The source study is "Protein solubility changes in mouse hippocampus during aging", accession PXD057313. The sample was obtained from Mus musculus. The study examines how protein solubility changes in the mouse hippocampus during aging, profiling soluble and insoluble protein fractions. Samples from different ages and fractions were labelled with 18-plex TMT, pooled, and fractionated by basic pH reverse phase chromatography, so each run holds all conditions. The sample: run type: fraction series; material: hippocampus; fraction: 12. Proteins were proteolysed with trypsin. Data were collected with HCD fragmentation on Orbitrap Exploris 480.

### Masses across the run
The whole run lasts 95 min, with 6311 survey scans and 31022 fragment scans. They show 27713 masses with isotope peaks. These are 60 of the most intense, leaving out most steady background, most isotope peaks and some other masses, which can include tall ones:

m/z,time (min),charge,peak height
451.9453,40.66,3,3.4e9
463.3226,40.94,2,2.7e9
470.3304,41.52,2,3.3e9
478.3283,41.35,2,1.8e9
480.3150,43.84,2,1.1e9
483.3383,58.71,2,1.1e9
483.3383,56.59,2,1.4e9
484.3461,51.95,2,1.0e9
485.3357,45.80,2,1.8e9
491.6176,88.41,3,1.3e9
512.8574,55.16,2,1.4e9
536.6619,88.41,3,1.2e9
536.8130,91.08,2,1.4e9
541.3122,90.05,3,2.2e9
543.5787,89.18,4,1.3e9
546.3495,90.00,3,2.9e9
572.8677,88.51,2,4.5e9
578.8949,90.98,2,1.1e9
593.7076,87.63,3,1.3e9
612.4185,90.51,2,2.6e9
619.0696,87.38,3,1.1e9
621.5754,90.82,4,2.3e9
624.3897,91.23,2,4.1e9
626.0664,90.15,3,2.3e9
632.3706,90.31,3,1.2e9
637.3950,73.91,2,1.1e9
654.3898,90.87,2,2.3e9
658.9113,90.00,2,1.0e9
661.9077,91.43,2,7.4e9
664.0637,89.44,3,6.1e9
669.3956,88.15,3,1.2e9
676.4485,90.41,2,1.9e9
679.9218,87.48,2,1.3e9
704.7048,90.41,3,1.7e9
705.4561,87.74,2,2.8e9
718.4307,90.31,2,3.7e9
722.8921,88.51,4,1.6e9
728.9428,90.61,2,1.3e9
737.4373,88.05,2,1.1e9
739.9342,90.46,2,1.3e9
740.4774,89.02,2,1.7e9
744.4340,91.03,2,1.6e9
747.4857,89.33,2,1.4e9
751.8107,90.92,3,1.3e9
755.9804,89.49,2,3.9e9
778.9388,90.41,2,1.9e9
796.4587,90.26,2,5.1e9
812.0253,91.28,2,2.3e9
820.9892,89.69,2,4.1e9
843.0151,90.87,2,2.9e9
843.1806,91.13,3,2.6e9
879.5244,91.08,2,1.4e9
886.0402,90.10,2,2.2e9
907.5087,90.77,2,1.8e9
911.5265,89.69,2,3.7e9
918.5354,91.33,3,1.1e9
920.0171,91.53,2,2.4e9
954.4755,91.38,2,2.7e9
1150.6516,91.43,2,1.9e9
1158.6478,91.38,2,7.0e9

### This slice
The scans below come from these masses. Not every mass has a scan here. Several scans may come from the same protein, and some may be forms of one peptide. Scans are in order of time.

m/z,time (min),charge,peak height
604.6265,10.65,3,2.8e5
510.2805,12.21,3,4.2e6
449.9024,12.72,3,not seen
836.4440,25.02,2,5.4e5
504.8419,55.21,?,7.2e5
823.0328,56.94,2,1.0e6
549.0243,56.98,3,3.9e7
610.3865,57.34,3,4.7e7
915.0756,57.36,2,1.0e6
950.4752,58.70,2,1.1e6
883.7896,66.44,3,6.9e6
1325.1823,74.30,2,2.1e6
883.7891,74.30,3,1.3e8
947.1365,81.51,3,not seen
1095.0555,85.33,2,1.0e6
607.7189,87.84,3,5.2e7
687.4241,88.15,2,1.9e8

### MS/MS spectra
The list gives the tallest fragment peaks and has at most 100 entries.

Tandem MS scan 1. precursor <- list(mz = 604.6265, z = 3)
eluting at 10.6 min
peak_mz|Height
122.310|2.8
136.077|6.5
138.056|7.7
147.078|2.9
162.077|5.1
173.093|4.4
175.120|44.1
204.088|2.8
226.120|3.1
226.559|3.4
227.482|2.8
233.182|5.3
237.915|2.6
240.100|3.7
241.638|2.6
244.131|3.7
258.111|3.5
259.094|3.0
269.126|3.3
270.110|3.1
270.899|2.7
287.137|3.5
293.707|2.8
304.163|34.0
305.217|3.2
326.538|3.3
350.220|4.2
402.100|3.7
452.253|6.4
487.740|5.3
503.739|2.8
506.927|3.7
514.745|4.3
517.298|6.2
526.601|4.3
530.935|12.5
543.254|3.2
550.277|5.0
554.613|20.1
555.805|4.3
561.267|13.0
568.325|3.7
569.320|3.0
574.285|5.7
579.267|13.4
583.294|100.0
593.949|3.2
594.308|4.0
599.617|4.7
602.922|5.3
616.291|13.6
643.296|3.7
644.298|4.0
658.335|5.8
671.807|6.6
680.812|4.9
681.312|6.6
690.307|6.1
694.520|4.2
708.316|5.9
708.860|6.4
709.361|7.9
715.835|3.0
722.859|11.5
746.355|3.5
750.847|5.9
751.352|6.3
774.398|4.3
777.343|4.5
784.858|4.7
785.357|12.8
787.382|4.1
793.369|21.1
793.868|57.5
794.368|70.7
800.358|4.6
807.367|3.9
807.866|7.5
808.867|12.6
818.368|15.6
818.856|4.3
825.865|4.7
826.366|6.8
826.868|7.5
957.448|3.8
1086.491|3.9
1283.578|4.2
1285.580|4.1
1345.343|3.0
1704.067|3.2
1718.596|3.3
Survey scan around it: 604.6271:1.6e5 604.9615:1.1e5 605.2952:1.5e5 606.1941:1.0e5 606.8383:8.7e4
Rank 1: (tmtpro)-M(ox)EQERQEQEER
Match confidence: confident
Lower-ranked matches: none close
Fragment matches: 175.120 (y_1); 304.163 (y_2); 561.267 (y_4); 690.307 (y_5); 818.368 (y_6); 487.740 (y_7 2+); 616.291 (y_9 2+); 680.812 (y_10 2+); 452.253 (b_1); 709.361 (b_3); 287.137 (y_2-NH3); 543.254 (y_4-H2O); 800.358 (y_6-H2O); 957.448 (y_7-NH3); 1086.491 (y_8-NH3); 671.807 (y_10-H2O 2+); 517.298 (b_2-CH4SO); 774.398 (b_4-CH4SO); 583.294 (p-CH4SO 3+); 305.217 (tag ion); 681.312 (y_10 2+ iso1)

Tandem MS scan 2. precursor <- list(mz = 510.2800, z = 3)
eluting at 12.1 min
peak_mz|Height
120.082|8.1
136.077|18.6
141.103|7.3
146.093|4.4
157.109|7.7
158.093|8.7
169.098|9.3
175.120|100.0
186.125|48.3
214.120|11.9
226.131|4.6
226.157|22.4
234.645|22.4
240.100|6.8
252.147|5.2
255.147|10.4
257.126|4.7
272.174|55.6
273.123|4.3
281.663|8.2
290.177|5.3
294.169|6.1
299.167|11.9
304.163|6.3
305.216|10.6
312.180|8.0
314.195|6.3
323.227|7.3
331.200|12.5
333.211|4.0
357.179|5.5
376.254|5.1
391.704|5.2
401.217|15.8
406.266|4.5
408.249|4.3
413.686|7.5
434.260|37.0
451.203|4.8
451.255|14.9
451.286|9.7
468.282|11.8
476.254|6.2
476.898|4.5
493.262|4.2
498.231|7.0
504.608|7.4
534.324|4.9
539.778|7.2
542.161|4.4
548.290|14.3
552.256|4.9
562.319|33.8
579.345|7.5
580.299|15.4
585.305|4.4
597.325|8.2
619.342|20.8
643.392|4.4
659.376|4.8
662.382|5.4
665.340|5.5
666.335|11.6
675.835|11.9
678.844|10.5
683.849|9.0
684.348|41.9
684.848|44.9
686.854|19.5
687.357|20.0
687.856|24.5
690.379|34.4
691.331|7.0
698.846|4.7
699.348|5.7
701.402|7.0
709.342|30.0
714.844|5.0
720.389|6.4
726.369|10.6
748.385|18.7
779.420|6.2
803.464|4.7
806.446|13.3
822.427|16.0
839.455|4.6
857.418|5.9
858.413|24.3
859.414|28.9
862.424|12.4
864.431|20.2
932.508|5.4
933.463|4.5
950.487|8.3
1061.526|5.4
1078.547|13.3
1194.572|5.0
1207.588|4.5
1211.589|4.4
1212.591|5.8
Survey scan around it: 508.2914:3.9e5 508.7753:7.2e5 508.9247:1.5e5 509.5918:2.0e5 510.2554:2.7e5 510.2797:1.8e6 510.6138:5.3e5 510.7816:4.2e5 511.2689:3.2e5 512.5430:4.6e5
Rank 1: (tmtpro)-EQQIEEHRR
Match confidence: confident
Lower-ranked matches: none close
Fragment matches: 175.120 (y_1); 468.282 (y_3); 234.645 (y_3 2+); 597.325 (y_4); 299.167 (y_4 2+); 726.369 (y_5); 839.455 (y_6); 548.290 (y_8 2+); 434.260 (b_1); 562.319 (b_2); 690.379 (b_3); 803.464 (b_4); 932.508 (b_5); 157.109 (y_1-H2O); 158.093 (y_1-NH3); 314.195 (y_2-NH3); 451.255 (y_3-NH3); 226.131 (y_3-NH3 2+); 580.299 (y_4-NH3); 709.342 (y_5-NH3); 822.427 (y_6-NH3); 950.487 (y_7-NH3); 1078.547 (y_8-NH3); 539.778 (y_8-NH3 2+); 406.266 (a_1); 534.324 (a_2); 662.382 (a_3); 504.608 (p-NH3 3+); 552.256 (EEHR internal); 305.216 (tag ion)

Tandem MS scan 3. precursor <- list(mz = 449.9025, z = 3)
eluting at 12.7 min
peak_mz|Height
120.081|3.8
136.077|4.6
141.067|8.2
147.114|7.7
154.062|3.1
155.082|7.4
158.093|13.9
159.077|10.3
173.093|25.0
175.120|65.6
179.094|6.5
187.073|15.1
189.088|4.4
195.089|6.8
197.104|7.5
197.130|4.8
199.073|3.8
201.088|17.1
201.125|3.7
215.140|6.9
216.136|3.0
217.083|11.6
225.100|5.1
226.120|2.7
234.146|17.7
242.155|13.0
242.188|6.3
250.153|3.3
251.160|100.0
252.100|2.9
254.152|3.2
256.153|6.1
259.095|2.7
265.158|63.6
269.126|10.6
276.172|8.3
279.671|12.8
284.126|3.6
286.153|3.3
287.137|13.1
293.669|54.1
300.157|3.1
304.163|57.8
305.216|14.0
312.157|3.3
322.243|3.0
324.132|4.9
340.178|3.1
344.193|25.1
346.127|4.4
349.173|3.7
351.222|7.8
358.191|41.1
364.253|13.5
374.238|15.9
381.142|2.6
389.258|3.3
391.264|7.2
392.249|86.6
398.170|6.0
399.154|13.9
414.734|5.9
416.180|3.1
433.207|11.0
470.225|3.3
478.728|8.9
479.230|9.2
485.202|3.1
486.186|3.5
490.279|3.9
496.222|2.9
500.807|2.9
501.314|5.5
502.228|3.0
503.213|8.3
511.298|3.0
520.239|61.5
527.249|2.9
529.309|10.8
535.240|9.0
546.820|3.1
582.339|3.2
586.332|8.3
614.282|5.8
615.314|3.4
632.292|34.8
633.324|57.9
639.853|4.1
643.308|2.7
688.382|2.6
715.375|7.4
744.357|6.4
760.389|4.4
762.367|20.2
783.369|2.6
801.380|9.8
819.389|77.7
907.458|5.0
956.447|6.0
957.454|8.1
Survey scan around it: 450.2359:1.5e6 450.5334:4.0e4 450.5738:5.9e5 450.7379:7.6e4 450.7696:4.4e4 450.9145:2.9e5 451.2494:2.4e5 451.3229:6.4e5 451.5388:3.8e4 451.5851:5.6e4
Rank 1: (tmtpro)-SHGELSEER
Match confidence: confident
Lower-ranked matches: none close
Fragment matches: 175.120 (y_1); 304.163 (y_2); 433.207 (y_3); 520.239 (y_4); 633.324 (y_5); 762.367 (y_6); 819.389 (y_7); 956.447 (y_8); 478.728 (y_8 2+); 392.249 (b_1); 529.309 (b_2); 265.158 (b_2 2+); 586.332 (b_3); 293.669 (b_3 2+); 715.375 (b_4); 358.191 (b_4 2+); 414.734 (b_5 2+); 158.093 (y_1-NH3); 286.153 (y_2-H2O); 287.137 (y_2-NH3); 416.180 (y_3-NH3); 502.228 (y_4-H2O); 503.213 (y_4-NH3); 615.314 (y_5-H2O); 744.357 (y_6-H2O); 801.380 (y_7-H2O); 511.298 (b_2-H2O); 256.153 (b_2-H2O 2+); 364.253 (a_1); 501.314 (a_2); 159.077 (GE-CO internal); 187.073 (GE internal); 189.088 (SE-CO internal); 195.089 (HG internal); 199.073 (SE-H2O internal); 201.125 (LS internal); 217.083 (SE internal); 259.095 (EE internal); 300.157 (GEL internal); 324.132 (HGE internal); 346.127 (SEE internal); 305.216 (tag ion); 479.230 (y_8 2+ iso1)

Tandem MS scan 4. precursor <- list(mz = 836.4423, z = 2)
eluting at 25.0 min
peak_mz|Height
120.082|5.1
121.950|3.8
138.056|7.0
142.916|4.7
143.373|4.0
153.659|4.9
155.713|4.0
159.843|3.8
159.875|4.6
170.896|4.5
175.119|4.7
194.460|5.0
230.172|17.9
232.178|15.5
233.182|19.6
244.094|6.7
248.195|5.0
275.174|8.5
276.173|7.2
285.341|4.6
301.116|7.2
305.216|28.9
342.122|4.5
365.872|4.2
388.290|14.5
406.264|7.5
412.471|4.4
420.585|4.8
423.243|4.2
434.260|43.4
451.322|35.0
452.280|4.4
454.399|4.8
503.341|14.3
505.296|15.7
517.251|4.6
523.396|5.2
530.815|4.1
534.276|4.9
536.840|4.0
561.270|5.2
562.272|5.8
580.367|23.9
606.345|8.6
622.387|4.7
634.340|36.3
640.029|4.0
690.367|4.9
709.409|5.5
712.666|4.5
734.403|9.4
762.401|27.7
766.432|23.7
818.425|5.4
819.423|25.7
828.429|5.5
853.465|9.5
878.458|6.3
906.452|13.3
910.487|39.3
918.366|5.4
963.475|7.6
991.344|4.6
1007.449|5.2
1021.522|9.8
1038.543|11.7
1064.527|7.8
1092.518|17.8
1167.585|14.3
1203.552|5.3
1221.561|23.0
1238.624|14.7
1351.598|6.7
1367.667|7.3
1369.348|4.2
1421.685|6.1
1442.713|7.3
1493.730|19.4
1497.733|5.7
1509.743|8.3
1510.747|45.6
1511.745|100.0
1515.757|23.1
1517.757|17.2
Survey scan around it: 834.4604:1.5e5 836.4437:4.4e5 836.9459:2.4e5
Rank 1: (tmtpro)-EAEQGSGEEK(tmtpro)
Match confidence: confident
Lower-ranked matches: none close
Fragment matches: 451.322 (y_1); 580.367 (y_2); 709.409 (y_3); 766.432 (y_4); 853.465 (y_5); 910.487 (y_6); 1038.543 (y_7); 1167.585 (y_8); 1238.624 (y_9); 434.260 (b_1); 505.296 (b_2); 634.340 (b_3); 762.401 (b_4); 819.423 (b_5); 906.452 (b_6); 963.475 (b_7); 1092.518 (b_8); 1221.561 (b_9); 1021.522 (y_7-NH3); 1203.552 (b_9-H2O); 406.264 (a_1); 606.345 (a_3); 734.403 (a_4); 878.458 (a_6); 1064.527 (a_8); 305.216 (tag ion)

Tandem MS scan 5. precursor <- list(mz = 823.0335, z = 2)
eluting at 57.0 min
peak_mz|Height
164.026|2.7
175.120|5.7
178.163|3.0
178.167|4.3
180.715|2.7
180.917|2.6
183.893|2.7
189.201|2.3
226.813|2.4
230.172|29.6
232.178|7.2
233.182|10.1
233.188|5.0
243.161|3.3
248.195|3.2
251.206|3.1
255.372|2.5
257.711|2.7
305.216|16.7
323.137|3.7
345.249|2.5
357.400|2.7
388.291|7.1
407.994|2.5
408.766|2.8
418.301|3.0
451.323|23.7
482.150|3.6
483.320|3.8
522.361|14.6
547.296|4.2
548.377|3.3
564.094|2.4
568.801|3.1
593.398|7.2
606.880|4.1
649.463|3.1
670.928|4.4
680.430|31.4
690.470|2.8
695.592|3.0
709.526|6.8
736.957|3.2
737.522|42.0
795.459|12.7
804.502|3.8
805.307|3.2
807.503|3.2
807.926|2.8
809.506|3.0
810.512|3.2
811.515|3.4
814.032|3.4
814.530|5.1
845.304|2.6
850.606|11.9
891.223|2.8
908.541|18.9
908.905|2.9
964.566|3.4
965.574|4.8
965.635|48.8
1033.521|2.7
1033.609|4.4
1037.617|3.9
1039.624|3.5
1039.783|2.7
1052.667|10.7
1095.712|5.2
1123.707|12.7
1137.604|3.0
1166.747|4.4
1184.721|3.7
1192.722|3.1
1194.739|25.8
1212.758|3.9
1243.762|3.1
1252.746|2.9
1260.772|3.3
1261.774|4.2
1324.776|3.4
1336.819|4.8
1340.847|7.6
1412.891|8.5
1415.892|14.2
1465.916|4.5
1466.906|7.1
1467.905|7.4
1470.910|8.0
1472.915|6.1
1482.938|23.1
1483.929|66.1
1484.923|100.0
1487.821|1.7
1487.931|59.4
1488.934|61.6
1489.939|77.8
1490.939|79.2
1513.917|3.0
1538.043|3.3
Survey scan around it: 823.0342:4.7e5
Rank 1: (tmtpro)-K(tmtpro)LDSAAK(tmtpro)
Match confidence: confident
Lower-ranked matches: none close
Fragment matches: 451.323 (y_1); 522.361 (y_2); 593.398 (y_3); 680.430 (y_4); 795.459 (y_5); 908.541 (y_6); 737.522 (b_1); 850.606 (b_2); 965.635 (b_3); 1052.667 (b_4); 1123.707 (b_5); 1194.739 (b_6); 709.526 (a_1); 1095.712 (a_5); 1166.747 (a_6); 814.032 (p-H2O 2+); 305.216 (tag ion); 814.530 (p-H2O 2+ iso1)

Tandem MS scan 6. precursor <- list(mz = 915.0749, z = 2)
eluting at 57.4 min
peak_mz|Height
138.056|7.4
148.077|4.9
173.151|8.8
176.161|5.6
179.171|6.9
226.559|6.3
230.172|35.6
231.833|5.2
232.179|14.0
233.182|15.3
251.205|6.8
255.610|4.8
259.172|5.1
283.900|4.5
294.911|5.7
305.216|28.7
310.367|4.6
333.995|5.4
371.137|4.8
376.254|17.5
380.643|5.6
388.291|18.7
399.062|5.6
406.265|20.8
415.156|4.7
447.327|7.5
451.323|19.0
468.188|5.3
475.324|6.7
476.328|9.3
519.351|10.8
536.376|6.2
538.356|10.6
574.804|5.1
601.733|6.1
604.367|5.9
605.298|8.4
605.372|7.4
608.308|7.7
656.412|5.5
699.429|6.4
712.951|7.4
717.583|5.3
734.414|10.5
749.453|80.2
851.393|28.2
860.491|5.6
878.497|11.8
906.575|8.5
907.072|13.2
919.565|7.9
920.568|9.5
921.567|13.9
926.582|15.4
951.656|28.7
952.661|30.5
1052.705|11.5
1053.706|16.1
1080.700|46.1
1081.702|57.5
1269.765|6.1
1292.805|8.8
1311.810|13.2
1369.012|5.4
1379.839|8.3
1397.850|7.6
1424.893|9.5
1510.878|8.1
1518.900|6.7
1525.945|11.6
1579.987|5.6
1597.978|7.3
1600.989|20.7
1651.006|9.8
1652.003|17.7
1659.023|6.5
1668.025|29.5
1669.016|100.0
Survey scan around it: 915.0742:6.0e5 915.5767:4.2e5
Rank 1: (tmtpro)-TLK(tmtpro)EPNSK(tmtpro)
Match confidence: confident
Lower-ranked matches: none close
Fragment matches: 451.323 (y_1); 538.356 (y_2); 749.453 (y_4); 878.497 (y_5); 406.265 (b_1); 519.351 (b_2); 951.656 (b_3); 1080.700 (b_4); 860.491 (y_5-H2O); 1052.705 (a_4); 305.216 (tag ion); 952.661 (b_3 iso1); 1081.702 (b_4 iso1)

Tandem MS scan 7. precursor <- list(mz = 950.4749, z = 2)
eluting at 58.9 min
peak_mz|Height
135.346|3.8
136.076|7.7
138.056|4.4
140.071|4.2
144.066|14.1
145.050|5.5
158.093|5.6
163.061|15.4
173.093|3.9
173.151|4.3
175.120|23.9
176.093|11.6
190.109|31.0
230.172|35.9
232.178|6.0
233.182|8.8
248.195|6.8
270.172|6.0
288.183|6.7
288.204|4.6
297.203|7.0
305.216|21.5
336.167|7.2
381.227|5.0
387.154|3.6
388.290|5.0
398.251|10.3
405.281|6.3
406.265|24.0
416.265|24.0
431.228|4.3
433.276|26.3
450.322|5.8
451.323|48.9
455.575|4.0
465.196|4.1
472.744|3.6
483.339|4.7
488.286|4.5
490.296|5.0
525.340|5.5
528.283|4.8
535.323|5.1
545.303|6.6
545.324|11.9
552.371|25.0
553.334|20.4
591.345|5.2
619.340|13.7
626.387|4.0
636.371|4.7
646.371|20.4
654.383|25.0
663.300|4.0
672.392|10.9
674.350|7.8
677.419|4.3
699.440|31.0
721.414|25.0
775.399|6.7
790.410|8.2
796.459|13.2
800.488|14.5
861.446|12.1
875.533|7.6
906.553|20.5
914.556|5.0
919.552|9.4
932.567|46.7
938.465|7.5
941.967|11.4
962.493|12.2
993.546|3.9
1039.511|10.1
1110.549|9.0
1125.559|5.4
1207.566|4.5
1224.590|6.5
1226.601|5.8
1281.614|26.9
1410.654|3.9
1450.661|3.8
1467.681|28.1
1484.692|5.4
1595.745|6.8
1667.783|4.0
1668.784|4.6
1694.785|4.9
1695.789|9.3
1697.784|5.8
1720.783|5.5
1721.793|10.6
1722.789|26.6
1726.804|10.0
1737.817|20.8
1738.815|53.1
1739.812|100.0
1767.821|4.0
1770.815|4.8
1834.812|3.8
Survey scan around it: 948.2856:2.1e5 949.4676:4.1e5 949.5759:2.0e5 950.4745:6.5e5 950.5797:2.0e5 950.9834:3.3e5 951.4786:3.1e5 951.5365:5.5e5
Rank 1: (tmtpro)-QGEGNATYTEEQLR
Match confidence: confident
Lower-ranked matches: none close
Fragment matches: 175.120 (y_1); 288.204 (y_2); 416.265 (y_3); 545.303 (y_4); 674.350 (y_5); 775.399 (y_6); 938.465 (y_7); 1039.511 (y_8); 1110.549 (y_9); 1224.590 (y_10); 1281.614 (y_11); 1410.654 (y_12); 1467.681 (y_13); 433.276 (b_1); 490.296 (b_2); 619.340 (b_3); 790.410 (b_5); 861.446 (b_6); 962.493 (b_7); 1125.559 (b_8); 1226.601 (b_9); 1484.692 (b_11); 158.093 (y_1-NH3); 398.251 (y_3-H2O); 528.283 (y_4-NH3); 1207.566 (y_10-NH3); 1450.661 (y_13-NH3); 405.281 (a_1); 591.345 (a_3); 941.967 (p-NH3 2+); 387.154 (EEQ internal); 136.076 (immonium Y); 305.216 (tag ion)

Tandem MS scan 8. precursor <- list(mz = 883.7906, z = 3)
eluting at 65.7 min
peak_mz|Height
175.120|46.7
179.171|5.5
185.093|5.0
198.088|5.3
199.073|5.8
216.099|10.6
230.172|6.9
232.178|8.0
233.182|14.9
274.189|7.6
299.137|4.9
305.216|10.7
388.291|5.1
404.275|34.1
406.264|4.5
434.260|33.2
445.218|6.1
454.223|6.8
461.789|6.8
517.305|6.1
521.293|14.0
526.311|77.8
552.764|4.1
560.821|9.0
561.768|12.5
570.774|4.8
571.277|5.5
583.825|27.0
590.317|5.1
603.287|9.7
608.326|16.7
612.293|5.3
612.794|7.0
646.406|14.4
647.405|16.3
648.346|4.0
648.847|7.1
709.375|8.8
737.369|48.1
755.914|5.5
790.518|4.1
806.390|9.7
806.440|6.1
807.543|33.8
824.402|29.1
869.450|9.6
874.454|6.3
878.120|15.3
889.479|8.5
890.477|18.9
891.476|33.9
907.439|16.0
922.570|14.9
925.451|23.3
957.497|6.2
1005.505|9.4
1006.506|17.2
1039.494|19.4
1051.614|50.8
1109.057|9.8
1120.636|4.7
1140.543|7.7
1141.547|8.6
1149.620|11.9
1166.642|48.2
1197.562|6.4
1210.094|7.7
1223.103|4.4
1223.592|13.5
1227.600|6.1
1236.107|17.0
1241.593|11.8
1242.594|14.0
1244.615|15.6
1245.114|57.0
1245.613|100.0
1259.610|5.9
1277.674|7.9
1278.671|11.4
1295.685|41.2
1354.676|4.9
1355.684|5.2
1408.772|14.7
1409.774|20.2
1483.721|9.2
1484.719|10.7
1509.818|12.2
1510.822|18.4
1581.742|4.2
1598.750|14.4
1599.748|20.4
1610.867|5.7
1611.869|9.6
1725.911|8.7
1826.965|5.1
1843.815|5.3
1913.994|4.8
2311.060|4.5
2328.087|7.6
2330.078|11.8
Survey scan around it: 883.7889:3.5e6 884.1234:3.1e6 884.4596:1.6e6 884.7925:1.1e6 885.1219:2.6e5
Rank 1: (tmtpro)-ESSESTNTTIEDEDTK(tmtpro)VR
Match confidence: confident
Lower-ranked matches: none close
Fragment matches: 175.120 (y_1); 274.189 (y_2); 807.543 (y_4); 404.275 (y_4 2+); 922.570 (y_5); 461.789 (y_5 2+); 1051.614 (y_6); 526.311 (y_6 2+); 1166.642 (y_7); 583.825 (y_7 2+); 1295.685 (y_8); 648.346 (y_8 2+); 1408.772 (y_9); 1509.818 (y_10); 1610.867 (y_11); 434.260 (b_1); 521.293 (b_2); 608.326 (b_3); 737.369 (b_4); 824.402 (b_5); 925.451 (b_6); 1039.494 (b_7); 1140.543 (b_8); 1241.593 (b_9); 1354.676 (b_10); 1483.721 (b_11); 1598.750 (b_12); 790.518 (y_4-NH3); 517.305 (y_6-H2O 2+); 1149.620 (y_7-NH3); 1277.674 (y_8-H2O); 590.317 (b_3-H2O); 806.390 (b_5-H2O); 907.439 (b_6-H2O); 406.264 (a_1); 709.375 (a_4); 878.120 (p-NH3 3+); 198.088 (TN-H2O internal); 216.099 (TN internal); 305.216 (tag ion); 1141.547 (b_8 iso1); 1242.594 (b_9 iso1); 1278.671 (y_8-H2O iso1); 1355.684 (b_10 iso1); 1409.774 (y_9 iso1); 1484.719 (b_11 iso1); 1510.822 (y_10 iso1); 1599.748 (b_12 iso1); 1611.869 (y_11 iso1)

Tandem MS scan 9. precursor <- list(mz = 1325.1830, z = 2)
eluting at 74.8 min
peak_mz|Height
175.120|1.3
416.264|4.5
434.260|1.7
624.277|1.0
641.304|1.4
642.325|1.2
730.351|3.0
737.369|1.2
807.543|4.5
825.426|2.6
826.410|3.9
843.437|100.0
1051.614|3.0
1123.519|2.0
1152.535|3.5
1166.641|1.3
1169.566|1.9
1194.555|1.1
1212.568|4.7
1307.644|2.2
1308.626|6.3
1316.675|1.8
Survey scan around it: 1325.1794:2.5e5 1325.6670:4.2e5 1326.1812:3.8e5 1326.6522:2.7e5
The same neutral mass as scan 8, in a different charge state, but 9 min later. The peaks in common include that scan's b_1, b_4, y_1, y_4, y_6 and y_7.
Rank 1: (tmtpro)-ESSESTNTTIEDEDTK(tmtpro)VR
Match confidence: fairly confident
Lower-ranked matches: none close
Fragment matches: 175.120 (y_1); 807.543 (y_4); 1051.614 (y_6); 1166.641 (y_7); 434.260 (b_1); 737.369 (b_4); 1123.519 (b_8-NH3); 1316.675 (p-NH3 2+)

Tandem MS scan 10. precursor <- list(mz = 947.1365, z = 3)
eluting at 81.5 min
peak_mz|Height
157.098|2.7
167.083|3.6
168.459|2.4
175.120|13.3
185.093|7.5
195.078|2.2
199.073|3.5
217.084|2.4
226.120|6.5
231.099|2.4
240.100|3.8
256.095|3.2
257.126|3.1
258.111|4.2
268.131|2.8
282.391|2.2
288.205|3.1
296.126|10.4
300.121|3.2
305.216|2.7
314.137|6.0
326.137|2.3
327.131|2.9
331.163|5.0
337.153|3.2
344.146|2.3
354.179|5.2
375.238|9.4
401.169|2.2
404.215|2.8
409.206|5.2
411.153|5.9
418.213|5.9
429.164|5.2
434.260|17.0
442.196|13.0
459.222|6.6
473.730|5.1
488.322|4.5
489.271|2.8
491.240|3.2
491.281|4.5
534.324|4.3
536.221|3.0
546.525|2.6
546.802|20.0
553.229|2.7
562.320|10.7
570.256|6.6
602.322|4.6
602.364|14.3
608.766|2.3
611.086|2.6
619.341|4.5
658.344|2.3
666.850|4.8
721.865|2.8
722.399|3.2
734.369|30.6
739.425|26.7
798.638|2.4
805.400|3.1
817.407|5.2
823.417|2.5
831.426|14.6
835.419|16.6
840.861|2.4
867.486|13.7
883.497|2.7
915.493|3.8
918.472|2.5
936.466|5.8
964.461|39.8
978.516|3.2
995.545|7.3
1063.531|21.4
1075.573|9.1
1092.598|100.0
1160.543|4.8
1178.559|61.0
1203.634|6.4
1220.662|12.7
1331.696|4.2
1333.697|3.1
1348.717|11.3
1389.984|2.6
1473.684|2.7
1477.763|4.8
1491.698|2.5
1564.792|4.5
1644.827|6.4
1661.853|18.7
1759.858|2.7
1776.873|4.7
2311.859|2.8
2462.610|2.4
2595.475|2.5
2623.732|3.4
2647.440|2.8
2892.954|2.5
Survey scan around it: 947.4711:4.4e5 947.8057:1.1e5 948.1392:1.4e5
Rank 1: (tmtpro)-EGAGDTEVDPSEQQPQQHNLSLR
Match confidence: confident
Lower-ranked matches: none close
Fragment matches: 175.120 (y_1); 288.205 (y_2); 375.238 (y_3); 488.322 (y_4); 602.364 (y_5); 739.425 (y_6); 867.486 (y_7); 995.545 (y_8); 1092.598 (y_9); 546.802 (y_9 2+); 1220.662 (y_10); 1348.717 (y_11); 1477.763 (y_12); 1564.792 (y_13); 1661.853 (y_14); 831.426 (y_14 2+); 1776.873 (y_15); 434.260 (b_1); 491.281 (b_2); 562.320 (b_3); 619.341 (b_4); 734.369 (b_5); 835.419 (b_6); 964.461 (b_7); 1063.531 (b_8); 1178.559 (b_9); 1491.698 (b_12); 722.399 (y_6-NH3); 978.516 (y_8-NH3); 489.271 (y_8-H2O 2+); 1075.573 (y_9-NH3); 1203.634 (y_10-NH3); 602.322 (y_10-NH3 2+); 1331.696 (y_11-NH3); 1644.827 (y_14-NH3); 1759.858 (y_15-NH3); 817.407 (b_6-H2O); 1160.543 (b_9-H2O); 1473.684 (b_12-H2O); 534.324 (a_3); 936.466 (a_7); 157.098 (PS-CO internal); 167.083 (PS-H2O internal); 185.093 (PS internal); 199.073 (DT-H2O internal); 217.084 (DT internal); 226.120 (QP internal); 231.099 (TE internal); 240.100 (EQ-H2O internal); 257.126 (QQ internal); 258.111 (EQ internal); 296.126 (PSE-H2O internal); 300.121 (DPS internal); 314.137 (PSE internal); 326.137 (EVD-H2O internal); 344.146 (EVD internal); 354.179 (QQP internal); 429.164 (DPSE internal); 442.196 (PSEQ internal); 491.240 (PQQH internal); 570.256 (PSEQQ internal); 305.216 (tag ion)

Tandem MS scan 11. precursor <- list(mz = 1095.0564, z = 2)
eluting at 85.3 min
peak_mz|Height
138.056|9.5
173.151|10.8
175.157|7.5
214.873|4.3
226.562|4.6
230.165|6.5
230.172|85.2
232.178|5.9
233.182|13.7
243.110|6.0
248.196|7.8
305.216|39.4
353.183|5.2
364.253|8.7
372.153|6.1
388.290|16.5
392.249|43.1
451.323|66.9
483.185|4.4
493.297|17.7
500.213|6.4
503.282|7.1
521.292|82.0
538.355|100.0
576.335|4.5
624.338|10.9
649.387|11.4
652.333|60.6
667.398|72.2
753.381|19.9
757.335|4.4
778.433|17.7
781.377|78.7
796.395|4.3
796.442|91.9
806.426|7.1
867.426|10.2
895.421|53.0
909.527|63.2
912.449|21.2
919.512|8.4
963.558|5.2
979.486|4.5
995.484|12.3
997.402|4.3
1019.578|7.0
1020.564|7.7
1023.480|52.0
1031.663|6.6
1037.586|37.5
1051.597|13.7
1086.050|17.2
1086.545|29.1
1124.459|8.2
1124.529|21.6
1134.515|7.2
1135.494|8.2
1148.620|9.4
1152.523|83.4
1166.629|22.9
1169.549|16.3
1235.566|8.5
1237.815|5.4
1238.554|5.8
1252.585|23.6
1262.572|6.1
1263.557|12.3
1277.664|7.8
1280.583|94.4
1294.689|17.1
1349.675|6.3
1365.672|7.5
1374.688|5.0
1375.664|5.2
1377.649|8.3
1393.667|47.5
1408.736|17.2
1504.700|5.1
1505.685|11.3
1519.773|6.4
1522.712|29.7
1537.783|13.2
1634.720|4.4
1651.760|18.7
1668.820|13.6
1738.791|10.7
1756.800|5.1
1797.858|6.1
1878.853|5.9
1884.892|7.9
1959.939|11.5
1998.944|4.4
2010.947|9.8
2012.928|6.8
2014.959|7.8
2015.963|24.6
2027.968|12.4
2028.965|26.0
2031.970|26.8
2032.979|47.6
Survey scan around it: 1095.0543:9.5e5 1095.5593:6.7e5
Rank 1: (tmtpro)-SEMENQEQIEESK(tmtpro)
Match confidence: confident
Lower-ranked matches: none close
Fragment matches: 451.323 (y_1); 538.355 (y_2); 667.398 (y_3); 796.442 (y_4); 909.527 (y_5); 1037.586 (y_6); 1166.629 (y_7); 1294.689 (y_8); 1408.736 (y_9); 1537.783 (y_10); 1668.820 (y_11); 1797.858 (y_12); 392.249 (b_1); 521.292 (b_2); 652.333 (b_3); 781.377 (b_4); 895.421 (b_5); 1023.480 (b_6); 1152.523 (b_7); 1280.583 (b_8); 1393.667 (b_9); 1522.712 (b_10); 1651.760 (b_11); 1738.791 (b_12); 649.387 (y_3-H2O); 778.433 (y_4-H2O); 1019.578 (y_6-H2O); 1020.564 (y_6-NH3); 1148.620 (y_7-H2O); 1277.664 (y_8-NH3); 1519.773 (y_10-H2O); 503.282 (b_2-H2O); 1134.515 (b_7-H2O); 1135.494 (b_7-NH3); 1262.572 (b_8-H2O); 1263.557 (b_8-NH3); 1375.664 (b_9-H2O); 1504.700 (b_10-H2O); 1505.685 (b_10-NH3); 1634.720 (b_11-NH3); 364.253 (a_1); 493.297 (a_2); 624.338 (a_3); 753.381 (a_4); 867.426 (a_5); 995.484 (a_6); 1124.529 (a_7); 1252.585 (a_8); 1365.672 (a_9); 1086.050 (p-H2O 2+); 1086.545 (p-NH3 2+); 243.110 (NQ internal); 372.153 (ENQ internal); 500.213 (NQEQ internal); 305.216 (tag ion)

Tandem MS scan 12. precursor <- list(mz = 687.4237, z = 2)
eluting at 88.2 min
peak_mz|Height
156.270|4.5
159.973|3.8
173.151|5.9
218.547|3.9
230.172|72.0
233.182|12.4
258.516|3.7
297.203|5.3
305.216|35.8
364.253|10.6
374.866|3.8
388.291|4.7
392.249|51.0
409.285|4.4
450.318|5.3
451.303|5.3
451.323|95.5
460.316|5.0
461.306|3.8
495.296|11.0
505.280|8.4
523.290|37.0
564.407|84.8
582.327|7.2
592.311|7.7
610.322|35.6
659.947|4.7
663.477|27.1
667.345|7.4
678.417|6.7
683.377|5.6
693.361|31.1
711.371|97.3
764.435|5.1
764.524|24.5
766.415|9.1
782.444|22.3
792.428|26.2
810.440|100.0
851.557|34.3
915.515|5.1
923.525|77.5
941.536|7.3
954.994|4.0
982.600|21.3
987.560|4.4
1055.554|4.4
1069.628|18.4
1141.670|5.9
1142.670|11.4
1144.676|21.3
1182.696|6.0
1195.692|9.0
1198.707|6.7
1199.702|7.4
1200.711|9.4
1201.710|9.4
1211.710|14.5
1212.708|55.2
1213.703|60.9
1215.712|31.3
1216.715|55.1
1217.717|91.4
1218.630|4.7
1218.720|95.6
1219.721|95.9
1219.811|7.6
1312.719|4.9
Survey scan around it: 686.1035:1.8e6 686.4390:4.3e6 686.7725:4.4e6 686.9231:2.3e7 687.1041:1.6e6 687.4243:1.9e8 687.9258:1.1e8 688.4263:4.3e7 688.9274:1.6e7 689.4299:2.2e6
Rank 1: (tmtpro)-SMSTVLK(tmtpro)
Match confidence: tentative
Lower-ranked matches: (tmtpro)-SMSTVIK(tmtpro) [tentative]
Fragment matches (top candidate): 451.323 (y_1); 564.407 (y_2); 663.477 (y_3); 764.524 (y_4); 851.557 (y_5); 982.600 (y_6); 392.249 (b_1); 523.290 (b_2); 610.322 (b_3); 711.371 (b_4); 810.440 (b_5); 923.525 (b_6); 505.280 (b_2-H2O); 592.311 (b_3-H2O); 693.361 (b_4-H2O); 792.428 (b_5-H2O); 364.253 (a_1); 495.296 (a_2); 582.327 (a_3); 683.377 (a_4); 782.444 (a_5); 678.417 (p-H2O 2+); 305.216 (tag ion)

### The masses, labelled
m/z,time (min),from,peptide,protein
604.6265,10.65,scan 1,(tmtpro)-M(ox)EQERQEQEER,Dbn1
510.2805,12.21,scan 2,(tmtpro)-EQQIEEHRR,Dbn1
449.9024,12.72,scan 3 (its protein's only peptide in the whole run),(tmtpro)-SHGELSEER,Calcoco1 (rests on one peptide)
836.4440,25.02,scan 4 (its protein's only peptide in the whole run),(tmtpro)-EAEQGSGEEK(tmtpro),Abcf1 (rests on one peptide)
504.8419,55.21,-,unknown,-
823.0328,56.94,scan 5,(tmtpro)-K(tmtpro)LDSAAK(tmtpro),Dctn1
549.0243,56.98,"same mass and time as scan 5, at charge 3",(tmtpro)-K(tmtpro)LDSAAK(tmtpro),Dctn1
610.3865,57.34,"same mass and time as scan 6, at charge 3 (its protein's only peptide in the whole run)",(tmtpro)-TLK(tmtpro)EPNSK(tmtpro),Epb41l1 (rests on one peptide)
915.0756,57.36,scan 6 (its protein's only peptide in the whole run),(tmtpro)-TLK(tmtpro)EPNSK(tmtpro),Epb41l1 (rests on one peptide)
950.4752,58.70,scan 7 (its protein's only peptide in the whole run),(tmtpro)-QGEGNATYTEEQLR,Dnajc18 (rests on one peptide)
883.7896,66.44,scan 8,(tmtpro)-ESSESTNTTIEDEDTK(tmtpro)VR,Camk2a
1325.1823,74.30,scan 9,(tmtpro)-ESSESTNTTIEDEDTK(tmtpro)VR,Camk2a
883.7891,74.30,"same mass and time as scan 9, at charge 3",(tmtpro)-ESSESTNTTIEDEDTK(tmtpro)VR,Camk2a
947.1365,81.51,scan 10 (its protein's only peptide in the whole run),(tmtpro)-EGAGDTEVDPSEQQPQQHNLSLR,Dido1 (rests on one peptide)
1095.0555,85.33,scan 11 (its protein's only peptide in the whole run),(tmtpro)-SEMENQEQIEESK(tmtpro),Tmx3 (rests on one peptide)
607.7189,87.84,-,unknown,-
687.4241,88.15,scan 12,(tmtpro)-SMSTVLK(tmtpro) (I or L uncertain),Atp2b1 (or a close relative)

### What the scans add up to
- Scans 1 and 2: 2 peptides of Drebrin (Dbn1, Q9QXS6). These scans cover residues 211-221 and 229-237 of its 706 residues.